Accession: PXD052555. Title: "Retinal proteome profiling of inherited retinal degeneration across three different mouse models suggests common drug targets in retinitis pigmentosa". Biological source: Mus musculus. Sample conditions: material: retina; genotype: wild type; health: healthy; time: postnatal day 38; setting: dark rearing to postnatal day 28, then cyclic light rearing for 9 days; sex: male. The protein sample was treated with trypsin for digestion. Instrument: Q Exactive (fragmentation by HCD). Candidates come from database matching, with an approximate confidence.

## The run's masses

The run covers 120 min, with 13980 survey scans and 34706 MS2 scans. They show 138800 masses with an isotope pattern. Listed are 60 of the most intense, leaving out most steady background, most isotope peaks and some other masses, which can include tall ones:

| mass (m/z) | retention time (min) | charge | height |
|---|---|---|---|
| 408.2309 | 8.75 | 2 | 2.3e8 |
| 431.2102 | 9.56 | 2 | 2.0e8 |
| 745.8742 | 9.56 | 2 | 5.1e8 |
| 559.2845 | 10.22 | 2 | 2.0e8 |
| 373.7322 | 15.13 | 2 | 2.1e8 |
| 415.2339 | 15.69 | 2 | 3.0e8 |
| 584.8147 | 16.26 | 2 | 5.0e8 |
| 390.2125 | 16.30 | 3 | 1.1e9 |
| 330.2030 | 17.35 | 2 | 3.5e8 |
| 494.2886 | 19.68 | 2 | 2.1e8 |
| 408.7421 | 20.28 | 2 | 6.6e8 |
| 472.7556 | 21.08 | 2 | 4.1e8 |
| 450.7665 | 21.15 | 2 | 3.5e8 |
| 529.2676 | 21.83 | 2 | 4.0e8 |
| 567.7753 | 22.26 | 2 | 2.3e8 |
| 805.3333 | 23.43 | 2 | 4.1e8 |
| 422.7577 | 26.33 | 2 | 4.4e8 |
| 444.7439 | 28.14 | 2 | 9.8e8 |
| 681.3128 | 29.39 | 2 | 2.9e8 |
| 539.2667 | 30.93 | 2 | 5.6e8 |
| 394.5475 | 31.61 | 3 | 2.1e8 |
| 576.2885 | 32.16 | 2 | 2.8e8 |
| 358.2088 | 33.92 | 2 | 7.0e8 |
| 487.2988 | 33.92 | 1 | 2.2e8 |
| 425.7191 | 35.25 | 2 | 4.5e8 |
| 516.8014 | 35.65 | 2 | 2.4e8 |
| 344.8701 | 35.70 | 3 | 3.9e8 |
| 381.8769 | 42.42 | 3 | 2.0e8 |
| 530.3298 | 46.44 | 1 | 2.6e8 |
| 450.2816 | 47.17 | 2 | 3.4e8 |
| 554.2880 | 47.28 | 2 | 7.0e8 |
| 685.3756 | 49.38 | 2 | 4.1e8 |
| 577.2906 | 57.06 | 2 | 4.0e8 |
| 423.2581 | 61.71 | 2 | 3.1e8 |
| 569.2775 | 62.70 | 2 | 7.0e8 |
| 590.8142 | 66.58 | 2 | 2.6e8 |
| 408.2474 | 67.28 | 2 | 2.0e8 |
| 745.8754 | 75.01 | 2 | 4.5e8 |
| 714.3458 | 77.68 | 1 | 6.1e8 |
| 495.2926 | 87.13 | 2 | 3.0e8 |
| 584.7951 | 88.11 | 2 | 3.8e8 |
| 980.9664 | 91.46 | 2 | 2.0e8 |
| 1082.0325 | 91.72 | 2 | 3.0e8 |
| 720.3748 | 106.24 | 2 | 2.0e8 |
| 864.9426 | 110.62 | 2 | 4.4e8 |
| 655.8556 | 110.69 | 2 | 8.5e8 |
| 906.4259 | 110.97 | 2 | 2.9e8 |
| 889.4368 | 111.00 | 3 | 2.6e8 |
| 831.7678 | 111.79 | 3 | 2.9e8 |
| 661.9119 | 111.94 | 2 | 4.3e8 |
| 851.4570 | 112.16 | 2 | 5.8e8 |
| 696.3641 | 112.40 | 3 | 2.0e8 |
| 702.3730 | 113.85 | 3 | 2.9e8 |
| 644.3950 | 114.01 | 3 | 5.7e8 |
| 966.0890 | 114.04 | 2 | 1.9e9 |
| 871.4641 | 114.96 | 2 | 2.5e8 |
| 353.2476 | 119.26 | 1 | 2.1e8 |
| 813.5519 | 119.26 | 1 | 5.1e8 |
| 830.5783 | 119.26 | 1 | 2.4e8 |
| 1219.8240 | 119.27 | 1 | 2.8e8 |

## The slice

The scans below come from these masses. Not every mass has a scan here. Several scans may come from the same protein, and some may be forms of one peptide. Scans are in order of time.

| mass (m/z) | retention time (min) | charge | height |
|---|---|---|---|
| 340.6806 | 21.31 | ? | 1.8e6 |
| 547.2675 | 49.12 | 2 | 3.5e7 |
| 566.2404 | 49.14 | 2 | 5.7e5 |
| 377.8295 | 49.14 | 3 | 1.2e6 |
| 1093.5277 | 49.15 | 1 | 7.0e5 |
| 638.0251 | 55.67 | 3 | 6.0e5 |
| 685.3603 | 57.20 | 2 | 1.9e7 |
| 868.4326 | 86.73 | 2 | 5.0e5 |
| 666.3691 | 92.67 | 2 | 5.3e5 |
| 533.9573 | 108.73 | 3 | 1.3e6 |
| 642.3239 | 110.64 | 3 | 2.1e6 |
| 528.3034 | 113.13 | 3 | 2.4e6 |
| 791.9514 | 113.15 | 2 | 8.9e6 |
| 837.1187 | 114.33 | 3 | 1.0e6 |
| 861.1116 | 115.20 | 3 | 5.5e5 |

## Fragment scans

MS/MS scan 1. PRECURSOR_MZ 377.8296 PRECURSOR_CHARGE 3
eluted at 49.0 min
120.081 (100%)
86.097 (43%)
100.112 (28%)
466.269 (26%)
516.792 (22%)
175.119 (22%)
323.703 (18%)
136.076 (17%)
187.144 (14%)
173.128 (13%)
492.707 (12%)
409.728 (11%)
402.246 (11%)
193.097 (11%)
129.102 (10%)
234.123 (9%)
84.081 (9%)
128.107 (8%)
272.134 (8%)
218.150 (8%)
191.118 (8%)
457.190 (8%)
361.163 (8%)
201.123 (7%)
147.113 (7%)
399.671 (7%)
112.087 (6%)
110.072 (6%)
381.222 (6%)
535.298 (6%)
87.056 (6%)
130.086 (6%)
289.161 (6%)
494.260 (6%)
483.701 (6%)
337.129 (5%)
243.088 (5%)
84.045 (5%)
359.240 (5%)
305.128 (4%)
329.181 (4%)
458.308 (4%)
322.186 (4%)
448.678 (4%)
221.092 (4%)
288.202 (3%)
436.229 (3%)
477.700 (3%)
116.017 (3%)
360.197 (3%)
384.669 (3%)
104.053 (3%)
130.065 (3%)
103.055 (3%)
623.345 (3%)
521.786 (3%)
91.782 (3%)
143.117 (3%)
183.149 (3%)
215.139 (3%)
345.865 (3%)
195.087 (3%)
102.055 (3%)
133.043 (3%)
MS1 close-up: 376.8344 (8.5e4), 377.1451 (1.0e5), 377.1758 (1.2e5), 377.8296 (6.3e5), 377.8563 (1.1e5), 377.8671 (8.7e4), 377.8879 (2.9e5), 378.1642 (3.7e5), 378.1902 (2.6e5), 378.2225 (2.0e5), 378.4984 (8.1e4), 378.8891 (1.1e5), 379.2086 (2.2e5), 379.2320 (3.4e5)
Candidate: FADLSEAANR and a calcium ion in place of two protons (+37.947 Da), position not fixed by the fragments
Conf.: highly likely
Alternative assignments: nothing close
Source protein: Vimentin (Vim, P20152)
Ions assigned:
y1 175.119
y2 289.161
y3 360.197
y7++ 399.671
y8++ 457.190
y8+++ 305.128
y9++ 492.707
y2-NH3 272.134
y8-NH3++ 448.678
y9-H2O++ 483.701
a2 191.118
immonium L/I 86.097
immonium N 87.056
immonium R-NH3 112.087
immonium F 120.081

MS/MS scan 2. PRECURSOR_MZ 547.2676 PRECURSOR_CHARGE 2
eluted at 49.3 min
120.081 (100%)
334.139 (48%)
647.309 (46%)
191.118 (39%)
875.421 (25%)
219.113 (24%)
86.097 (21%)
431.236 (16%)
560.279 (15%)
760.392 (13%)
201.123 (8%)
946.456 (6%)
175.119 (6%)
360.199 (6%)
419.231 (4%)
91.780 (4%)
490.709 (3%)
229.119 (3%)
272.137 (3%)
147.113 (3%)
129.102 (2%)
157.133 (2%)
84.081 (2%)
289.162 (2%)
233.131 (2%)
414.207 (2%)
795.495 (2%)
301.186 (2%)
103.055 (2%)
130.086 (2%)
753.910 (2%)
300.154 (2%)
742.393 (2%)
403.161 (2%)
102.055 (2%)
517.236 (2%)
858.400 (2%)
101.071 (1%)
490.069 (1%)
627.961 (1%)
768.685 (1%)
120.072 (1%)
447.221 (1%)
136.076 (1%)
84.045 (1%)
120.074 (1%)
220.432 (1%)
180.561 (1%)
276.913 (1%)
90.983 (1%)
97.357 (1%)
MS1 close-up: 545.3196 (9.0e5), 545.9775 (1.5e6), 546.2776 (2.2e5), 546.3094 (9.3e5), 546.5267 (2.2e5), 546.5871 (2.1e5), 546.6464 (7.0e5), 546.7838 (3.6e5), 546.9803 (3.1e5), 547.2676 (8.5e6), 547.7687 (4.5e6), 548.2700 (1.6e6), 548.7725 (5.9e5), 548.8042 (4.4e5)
Against scan 1, the neutral mass is about 37.95 Da lighter. The peaks in common include that scan's y1, y2 and y3.
Candidate: FADLSEAANR
Conf.: almost certain
Alternative assignments: nothing close
Source protein: Vimentin (Vim, P20152)
Ions assigned:
y1 175.119
y2 289.162
y3 360.199
y4 431.236
y5 560.279
y6 647.309
y7 760.392
y8 875.421
y9 946.456
b2 219.113
b3 334.139
b4 447.221
y2-NH3 272.137
y4-NH3 414.207
y8-NH3 858.400
a2 191.118
a4 419.231
internal-LS 201.123
internal-DL 229.119
internal-ADL 300.154
immonium E-H2O 84.045
immonium L/I 86.097
immonium E 102.055
immonium F 120.081

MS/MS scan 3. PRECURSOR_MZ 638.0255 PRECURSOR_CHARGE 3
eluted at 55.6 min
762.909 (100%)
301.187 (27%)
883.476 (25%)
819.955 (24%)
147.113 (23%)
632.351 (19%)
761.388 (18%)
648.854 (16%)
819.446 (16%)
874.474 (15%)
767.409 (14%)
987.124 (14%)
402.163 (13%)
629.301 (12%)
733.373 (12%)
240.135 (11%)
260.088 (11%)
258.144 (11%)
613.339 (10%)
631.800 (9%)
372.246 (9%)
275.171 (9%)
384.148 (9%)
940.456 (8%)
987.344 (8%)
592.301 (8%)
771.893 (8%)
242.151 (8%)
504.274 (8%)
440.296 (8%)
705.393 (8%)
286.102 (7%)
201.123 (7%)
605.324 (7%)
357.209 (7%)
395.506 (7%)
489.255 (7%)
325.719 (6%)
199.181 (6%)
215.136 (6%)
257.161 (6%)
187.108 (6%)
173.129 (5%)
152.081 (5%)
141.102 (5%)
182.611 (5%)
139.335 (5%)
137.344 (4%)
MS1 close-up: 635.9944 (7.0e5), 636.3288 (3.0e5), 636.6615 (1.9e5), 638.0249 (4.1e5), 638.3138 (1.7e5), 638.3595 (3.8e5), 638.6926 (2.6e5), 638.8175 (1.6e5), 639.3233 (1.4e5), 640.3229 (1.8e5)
Candidate: RAIVVGERTEGGALDLQK
Conf.: highly likely
Alternative assignments: nothing close
Source protein: Retinol-binding protein 3 (Rbp3, P49194)
Ions assigned:
y1 147.113
y2 275.171
b4 440.296
b12++ 613.339
b13++ 648.854
b14++ 705.393
b15++ 762.909
b16++ 819.446
b17++ 883.476
y2-H2O 257.161
y2-NH3 258.144
b17-H2O++ 874.474
parent-NH3+++ 632.351
internal-LQ 242.151
b16++ isotope 819.955

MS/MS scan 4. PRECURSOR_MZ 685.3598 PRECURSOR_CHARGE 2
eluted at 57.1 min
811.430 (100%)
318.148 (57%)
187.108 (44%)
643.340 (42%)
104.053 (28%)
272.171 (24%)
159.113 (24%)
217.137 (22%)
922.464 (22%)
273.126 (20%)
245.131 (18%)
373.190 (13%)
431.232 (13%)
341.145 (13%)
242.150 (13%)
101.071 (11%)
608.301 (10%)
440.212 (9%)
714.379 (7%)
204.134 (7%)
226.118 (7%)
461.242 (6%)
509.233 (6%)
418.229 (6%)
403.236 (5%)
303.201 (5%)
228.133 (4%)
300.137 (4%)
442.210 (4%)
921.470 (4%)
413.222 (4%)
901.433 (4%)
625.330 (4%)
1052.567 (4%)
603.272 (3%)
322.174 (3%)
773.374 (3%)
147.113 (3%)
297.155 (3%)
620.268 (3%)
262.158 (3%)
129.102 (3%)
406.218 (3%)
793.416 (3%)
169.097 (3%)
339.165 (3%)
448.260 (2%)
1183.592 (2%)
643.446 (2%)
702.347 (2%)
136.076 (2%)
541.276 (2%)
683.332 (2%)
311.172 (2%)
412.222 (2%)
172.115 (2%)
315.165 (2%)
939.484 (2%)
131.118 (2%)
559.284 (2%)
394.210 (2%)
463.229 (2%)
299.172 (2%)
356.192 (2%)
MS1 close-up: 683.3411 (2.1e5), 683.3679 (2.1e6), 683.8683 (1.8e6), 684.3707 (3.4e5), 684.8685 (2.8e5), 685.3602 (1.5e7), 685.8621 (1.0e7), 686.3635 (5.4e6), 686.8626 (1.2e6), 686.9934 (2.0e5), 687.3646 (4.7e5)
Candidate: LNAGLQAVSEDPR
Conf.: highly likely
Alternative assignments: nothing close
Source protein: Retinol-binding protein 3 (Rbp3, P49194)
Ions assigned:
y2 272.171
y5 603.272
y6 702.347
y7 773.374
y8 901.433
b2 228.133
b3 299.172
b4 356.192
y8-H2O++ 442.210
b4-NH3 339.165
immonium Q 101.071

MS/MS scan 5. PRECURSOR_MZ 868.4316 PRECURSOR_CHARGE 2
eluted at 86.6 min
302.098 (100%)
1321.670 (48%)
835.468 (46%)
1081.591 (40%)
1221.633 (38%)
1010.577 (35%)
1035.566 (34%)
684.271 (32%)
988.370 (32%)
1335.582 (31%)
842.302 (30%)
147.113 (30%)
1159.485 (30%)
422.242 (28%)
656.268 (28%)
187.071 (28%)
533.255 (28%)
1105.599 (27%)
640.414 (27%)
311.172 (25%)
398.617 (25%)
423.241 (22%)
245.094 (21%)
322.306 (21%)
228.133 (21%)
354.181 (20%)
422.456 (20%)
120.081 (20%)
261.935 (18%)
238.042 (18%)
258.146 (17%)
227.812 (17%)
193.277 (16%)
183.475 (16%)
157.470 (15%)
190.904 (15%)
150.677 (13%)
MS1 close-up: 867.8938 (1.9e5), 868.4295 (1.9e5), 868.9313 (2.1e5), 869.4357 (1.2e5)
Candidate: DADLTDAAQTQALFQK
Conf.: highly likely
Alternative assignments: nothing close
Source protein: GDP-L-fucose synthase (Gfus, P23591)
Ions assigned:
y1 147.113
y3 422.242
y7 835.468
y10 1105.599
y12 1321.670
b2 187.071
b3 302.098
y2-NH3 258.146
immonium F 120.081

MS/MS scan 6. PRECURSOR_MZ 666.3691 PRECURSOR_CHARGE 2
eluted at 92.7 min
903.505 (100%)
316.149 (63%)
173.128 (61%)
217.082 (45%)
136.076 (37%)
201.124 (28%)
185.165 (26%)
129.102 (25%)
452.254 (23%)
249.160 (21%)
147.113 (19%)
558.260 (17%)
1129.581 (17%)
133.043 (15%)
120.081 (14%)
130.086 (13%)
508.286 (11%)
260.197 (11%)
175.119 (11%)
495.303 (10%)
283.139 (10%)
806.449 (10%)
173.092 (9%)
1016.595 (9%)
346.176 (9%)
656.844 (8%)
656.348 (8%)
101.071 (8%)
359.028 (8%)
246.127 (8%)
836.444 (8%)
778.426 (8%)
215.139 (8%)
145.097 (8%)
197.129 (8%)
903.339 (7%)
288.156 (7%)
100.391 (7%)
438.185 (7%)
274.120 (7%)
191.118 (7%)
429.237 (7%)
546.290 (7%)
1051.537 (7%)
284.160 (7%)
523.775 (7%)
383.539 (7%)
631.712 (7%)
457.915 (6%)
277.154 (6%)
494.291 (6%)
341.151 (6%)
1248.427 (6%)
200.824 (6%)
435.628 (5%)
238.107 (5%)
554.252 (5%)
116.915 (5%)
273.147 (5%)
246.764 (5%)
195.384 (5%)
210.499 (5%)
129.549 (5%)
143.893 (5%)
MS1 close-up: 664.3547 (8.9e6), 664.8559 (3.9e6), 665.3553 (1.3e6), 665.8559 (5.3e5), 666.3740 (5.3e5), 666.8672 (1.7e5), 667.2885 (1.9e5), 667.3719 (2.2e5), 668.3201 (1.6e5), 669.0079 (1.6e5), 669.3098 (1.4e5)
Candidate: TDVLPGQLGYLR
Conf.: almost certain
Alternative assignments: nothing close
Source protein: Retinol-binding protein 3 (Rbp3, P49194)
Ions assigned:
y1 175.119
y4 508.286
y7 806.449
y8 903.505
y8++ 452.254
y9 1016.595
b2 217.082
b3 316.149
b4 429.237
a3 288.156
internal-PGQ 283.139
immonium Q 101.071
immonium Y 136.076

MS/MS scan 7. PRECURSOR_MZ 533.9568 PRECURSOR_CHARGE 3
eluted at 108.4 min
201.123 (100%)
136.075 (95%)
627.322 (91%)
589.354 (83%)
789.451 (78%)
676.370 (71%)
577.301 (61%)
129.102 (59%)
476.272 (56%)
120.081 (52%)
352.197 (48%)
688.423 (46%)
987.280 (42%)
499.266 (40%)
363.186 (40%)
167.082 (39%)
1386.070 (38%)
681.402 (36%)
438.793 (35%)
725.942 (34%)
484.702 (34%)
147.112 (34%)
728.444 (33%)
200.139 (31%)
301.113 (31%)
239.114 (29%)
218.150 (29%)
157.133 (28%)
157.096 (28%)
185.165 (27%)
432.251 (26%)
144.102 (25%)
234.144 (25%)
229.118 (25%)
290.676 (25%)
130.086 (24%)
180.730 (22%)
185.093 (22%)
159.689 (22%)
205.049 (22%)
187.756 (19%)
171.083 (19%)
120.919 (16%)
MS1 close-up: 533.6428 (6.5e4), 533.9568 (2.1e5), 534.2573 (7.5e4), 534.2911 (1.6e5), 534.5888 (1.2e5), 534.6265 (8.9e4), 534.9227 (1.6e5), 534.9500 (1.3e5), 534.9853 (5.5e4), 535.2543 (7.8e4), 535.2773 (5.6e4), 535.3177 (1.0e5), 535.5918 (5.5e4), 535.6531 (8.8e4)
Candidate: THLFQPSLVLDMAK
Conf.: almost certain
Alternative assignments: nothing close
Source protein: Retinol-binding protein 3 (Rbp3, P49194)
Ions assigned:
y1 147.112
y2 218.150
y5 577.301
y6 676.370
y7 789.451
b2 239.114
b3 352.197
b4 499.266
b5 627.322
y1-H2O 129.102
y1-NH3 130.086
y2-H2O 200.139
y2-NH3 201.123
immonium F 120.081

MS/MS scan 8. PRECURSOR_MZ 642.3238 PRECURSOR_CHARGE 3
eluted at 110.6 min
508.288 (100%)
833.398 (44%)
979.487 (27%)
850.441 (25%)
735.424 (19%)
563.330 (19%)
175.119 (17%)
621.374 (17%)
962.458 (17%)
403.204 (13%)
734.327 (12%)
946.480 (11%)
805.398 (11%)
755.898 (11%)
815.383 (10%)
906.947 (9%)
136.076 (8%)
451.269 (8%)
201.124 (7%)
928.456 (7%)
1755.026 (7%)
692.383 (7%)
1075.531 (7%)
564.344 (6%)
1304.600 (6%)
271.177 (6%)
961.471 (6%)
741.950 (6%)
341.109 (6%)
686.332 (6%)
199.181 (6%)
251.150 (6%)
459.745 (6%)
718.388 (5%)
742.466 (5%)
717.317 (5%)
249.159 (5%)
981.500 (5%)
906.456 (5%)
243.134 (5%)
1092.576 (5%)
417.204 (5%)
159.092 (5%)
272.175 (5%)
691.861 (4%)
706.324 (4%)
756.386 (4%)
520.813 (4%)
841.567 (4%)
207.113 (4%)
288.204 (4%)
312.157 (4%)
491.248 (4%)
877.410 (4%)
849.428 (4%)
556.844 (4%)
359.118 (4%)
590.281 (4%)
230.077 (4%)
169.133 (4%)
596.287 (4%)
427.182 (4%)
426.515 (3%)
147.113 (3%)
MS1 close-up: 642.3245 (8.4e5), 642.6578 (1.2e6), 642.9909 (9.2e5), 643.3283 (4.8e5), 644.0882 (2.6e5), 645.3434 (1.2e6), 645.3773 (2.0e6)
Candidate: FSFHTNVLEDNIGYLR
Conf.: almost certain
Alternative assignments: nothing close
Source protein: Retinol-binding protein 3 (Rbp3, P49194)
Ions assigned:
y1 175.119
y2 288.204
y3 451.269
y4 508.288
y5 621.374
y6 735.424
y7 850.441
y8 979.487
y9 1092.576
b6 734.327
b7 833.398
b7++ 417.204
b8 946.480
b9 1075.531
b11 1304.600
y2-NH3 271.177
y6-NH3 718.388
y8-H2O 961.471
y8-NH3 962.458
b7-H2O 815.383
b8-H2O 928.456
a2 207.113
a7 805.398
internal-DN 230.077
internal-LE 243.134
internal-EDN-H2O 341.109
internal-EDN 359.118
immonium Y 136.076

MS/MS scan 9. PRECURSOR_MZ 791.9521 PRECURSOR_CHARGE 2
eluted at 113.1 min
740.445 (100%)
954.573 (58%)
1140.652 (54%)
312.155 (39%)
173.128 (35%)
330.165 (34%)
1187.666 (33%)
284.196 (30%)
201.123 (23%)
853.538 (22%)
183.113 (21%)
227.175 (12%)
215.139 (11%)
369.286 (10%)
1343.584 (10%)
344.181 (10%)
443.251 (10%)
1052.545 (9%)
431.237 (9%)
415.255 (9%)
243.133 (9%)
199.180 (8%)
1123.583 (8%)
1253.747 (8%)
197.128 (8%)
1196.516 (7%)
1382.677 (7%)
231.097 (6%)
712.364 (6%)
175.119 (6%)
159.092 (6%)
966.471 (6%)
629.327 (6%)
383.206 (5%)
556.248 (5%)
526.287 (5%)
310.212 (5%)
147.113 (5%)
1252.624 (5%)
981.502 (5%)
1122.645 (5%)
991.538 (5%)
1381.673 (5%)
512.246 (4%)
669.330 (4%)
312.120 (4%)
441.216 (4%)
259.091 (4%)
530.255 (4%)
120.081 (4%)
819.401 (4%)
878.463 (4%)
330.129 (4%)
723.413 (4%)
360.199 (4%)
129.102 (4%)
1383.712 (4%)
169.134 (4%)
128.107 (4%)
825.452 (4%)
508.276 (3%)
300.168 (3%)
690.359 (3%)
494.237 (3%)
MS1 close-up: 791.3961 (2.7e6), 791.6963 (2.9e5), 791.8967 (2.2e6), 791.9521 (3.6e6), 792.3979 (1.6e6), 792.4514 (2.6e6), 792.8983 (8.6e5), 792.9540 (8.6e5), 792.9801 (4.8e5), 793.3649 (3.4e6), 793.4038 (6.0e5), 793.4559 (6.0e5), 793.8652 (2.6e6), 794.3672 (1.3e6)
Candidate: VTEIWTLPLVAGQR
Conf.: almost certain
Alternative assignments: nothing close
Source protein: Retinol-binding protein 3 (Rbp3, P49194)
Ions assigned:
y1 175.119
y3 360.199
y4 431.237
y7 740.445
y9 954.573
y10 1140.652
y11 1253.747
b2 201.123
b3 330.165
b4 443.251
b5 629.327
y7-NH3 723.413
y10-H2O 1122.645
b2-H2O 183.113
b3-H2O 312.155
b6-H2O 712.364
b7-H2O 825.452
a2 173.128
a4 415.255
internal-TL-H2O 197.128
internal-TL 215.139
internal-TE 231.097
internal-EI 243.133
internal-LVA 284.196
internal-IW 300.168
internal-PLV 310.212
internal-TEI 344.181
immonium W 159.092
Another precursor seems to contribute: TVEEAAQLALDYMK/2 at m/z 791.40, with y1 147.113, y3 441.216, y4 556.248, y5 669.330, y8 981.502, y9 1052.545, y10 1123.583, y11 1252.624, y12 1381.673

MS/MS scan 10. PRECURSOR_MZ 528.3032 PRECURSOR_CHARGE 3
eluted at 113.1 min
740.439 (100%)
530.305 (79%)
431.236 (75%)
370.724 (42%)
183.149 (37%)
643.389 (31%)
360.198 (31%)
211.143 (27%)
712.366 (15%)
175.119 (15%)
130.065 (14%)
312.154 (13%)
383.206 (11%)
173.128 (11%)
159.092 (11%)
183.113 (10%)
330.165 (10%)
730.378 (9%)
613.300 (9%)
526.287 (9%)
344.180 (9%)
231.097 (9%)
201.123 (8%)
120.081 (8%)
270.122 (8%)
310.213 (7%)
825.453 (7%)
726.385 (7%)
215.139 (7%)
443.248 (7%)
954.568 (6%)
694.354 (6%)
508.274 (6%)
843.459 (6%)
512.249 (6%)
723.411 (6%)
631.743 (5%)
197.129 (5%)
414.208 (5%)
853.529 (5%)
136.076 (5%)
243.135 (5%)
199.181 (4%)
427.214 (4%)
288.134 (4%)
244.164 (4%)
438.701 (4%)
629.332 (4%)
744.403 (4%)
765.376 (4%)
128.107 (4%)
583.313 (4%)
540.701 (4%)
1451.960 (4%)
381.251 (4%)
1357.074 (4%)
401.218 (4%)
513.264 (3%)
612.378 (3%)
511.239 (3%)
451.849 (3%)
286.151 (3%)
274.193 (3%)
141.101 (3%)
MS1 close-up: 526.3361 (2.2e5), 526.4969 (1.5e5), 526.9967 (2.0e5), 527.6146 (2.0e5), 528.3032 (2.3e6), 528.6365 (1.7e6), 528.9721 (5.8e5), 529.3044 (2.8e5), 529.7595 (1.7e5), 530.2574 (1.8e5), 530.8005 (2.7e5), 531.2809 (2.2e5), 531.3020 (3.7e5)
The same neutral mass as scan 9, at another charge and at about the same time. Recurring here: that scan's b3, b4, b5, y1, y3, y4, y7 and y9.
Candidate: VTEIWTLPLVAGQR
Conf.: almost certain
Alternative assignments: nothing close
Source protein: Retinol-binding protein 3 (Rbp3, P49194)
Ions assigned:
y1 175.119
y3 360.198
y4 431.236
y5 530.305
y6 643.389
y7 740.439
y7++ 370.724
y8 853.529
y9 954.568
b2 201.123
b3 330.165
b4 443.248
b5 629.332
b6 730.378
b7 843.459
y2-NH3 286.151
y4-NH3 414.208
y7-NH3 723.411
b2-H2O 183.113
b3-H2O 312.154
b6-H2O 712.366
b7-H2O 825.453
a2 173.128
internal-LP-CO 183.149
internal-TL-H2O 197.129
internal-LP 211.143
internal-TL 215.139
internal-TE 231.097
internal-EI 243.135
internal-WT-H2O 270.122
internal-WT 288.134
internal-PLV 310.213
internal-TEI 344.180
internal-PLVA 381.251
internal-IWT-H2O 383.206
internal-IWT 401.218
immonium W 159.092

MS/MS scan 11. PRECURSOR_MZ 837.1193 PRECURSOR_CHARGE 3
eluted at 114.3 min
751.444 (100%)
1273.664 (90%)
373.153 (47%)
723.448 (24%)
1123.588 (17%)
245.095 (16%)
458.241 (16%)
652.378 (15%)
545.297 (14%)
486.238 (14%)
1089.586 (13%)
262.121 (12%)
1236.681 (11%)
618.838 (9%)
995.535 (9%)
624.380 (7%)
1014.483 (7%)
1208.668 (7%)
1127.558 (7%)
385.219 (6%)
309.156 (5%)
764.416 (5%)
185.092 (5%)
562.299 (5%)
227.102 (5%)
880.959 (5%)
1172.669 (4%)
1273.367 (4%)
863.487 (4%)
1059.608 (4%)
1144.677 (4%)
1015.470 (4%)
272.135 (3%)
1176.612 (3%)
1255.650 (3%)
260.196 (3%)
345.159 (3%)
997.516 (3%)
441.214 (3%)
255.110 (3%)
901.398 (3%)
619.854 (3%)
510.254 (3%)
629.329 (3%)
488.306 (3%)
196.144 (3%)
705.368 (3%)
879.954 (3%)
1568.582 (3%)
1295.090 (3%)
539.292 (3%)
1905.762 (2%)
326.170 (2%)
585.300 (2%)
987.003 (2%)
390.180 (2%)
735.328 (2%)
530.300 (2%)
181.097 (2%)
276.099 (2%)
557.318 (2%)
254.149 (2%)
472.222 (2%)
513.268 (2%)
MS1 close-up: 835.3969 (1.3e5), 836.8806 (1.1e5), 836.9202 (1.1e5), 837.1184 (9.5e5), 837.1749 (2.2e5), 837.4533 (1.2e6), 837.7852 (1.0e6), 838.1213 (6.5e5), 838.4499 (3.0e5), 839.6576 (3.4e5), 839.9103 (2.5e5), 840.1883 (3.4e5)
Candidate: DRIPGIVPM(ox)QIPSPEVFEDLIK
Conf.: almost certain
Alternative assignments: nothing close
Source protein: Retinol-binding protein 3 (Rbp3, P49194)
Ions assigned:
y2 260.196
y4 488.306
y6 764.416
y7 863.487
y9 1089.586
y9++ 545.297
y10 1176.612
y11 1273.664
y15++ 879.954
b2 272.135
b3 385.219
b5 539.292
b6 652.378
b7 751.444
b9 995.535
b10 1123.588
b10++ 562.299
b11 1236.681
b11++ 618.838
y11-H2O 1255.650
b2-NH3 255.110
b11-CH4SO 1172.669
a6 624.380
a7 723.448
internal-PS 185.092
internal-PE 227.102
internal-PM(ox) 245.095
internal-M(ox)Q 276.099
internal-PEV 326.170
internal-PM(ox)Q 373.153
internal-VPM(ox)Q 472.222
internal-PM(ox)QI 486.238
internal-PSPEV 510.254

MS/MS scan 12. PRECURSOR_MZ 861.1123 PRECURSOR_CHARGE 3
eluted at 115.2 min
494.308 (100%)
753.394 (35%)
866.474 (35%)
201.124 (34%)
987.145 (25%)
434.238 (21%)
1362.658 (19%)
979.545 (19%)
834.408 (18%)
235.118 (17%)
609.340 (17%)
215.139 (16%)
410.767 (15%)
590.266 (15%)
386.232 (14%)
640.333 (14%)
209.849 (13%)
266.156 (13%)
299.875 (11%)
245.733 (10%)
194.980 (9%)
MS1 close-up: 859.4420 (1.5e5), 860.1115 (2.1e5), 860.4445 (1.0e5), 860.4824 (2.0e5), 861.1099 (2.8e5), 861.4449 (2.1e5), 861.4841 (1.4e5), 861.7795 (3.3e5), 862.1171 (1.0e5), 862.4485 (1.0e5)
Candidate: VTSEGALAEM(ox)LGADLQILSGDPHLK
Conf.: highly likely
Alternative assignments: nothing close
Source protein: Retinol-binding protein 3 (Rbp3, P49194)
Ions assigned:
y4 494.308
y5 609.340
y7 753.394
y8 866.474
y9 979.545
b2 201.124
b7-H2O 640.333
internal-PH 235.118

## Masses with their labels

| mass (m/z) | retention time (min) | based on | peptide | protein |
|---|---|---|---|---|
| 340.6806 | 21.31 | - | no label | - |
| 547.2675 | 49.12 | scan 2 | FADLSEAANR | Vim |
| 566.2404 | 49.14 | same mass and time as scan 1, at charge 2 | FADLSEAANR with a calcium ion in place of two protons (+37.947 Da); the site is not settled | Vim |
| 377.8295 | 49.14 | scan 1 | FADLSEAANR with a calcium ion in place of two protons (+37.947 Da) (unlocalised) | Vim |
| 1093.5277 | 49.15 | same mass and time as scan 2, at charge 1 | FADLSEAANR | Vim |
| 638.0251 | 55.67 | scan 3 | RAIVVGERTEGGALDLQK | Rbp3 |
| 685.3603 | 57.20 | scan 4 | LNAGLQAVSEDPR | Rbp3 |
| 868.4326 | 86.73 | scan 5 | DADLTDAAQTQALFQK | Gfus |
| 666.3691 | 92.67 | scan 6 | TDVLPGQLGYLR | Rbp3 |
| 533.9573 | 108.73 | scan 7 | THLFQPSLVLDMAK | Rbp3 |
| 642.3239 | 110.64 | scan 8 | FSFHTNVLEDNIGYLR | Rbp3 |
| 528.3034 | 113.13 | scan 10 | VTEIWTLPLVAGQR | Rbp3 |
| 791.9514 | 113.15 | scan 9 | VTEIWTLPLVAGQR | Rbp3 |
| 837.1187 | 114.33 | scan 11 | DRIPGIVPM(ox)QIPSPEVFEDLIK | Rbp3 |
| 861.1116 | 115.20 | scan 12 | VTSEGALAEM(ox)LGADLQILSGDPHLK | Rbp3 |

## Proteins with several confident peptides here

- Scans 3, 4, 6, 7, 8, 9, 10, 11 and 12: 8 peptides of Retinol-binding protein 3 (Rbp3, P49194). These scans cover residues 20-33, 251-268, 372-384, 734-745, 818-831, 973-997 and 1007-1044 of its 1234 residues.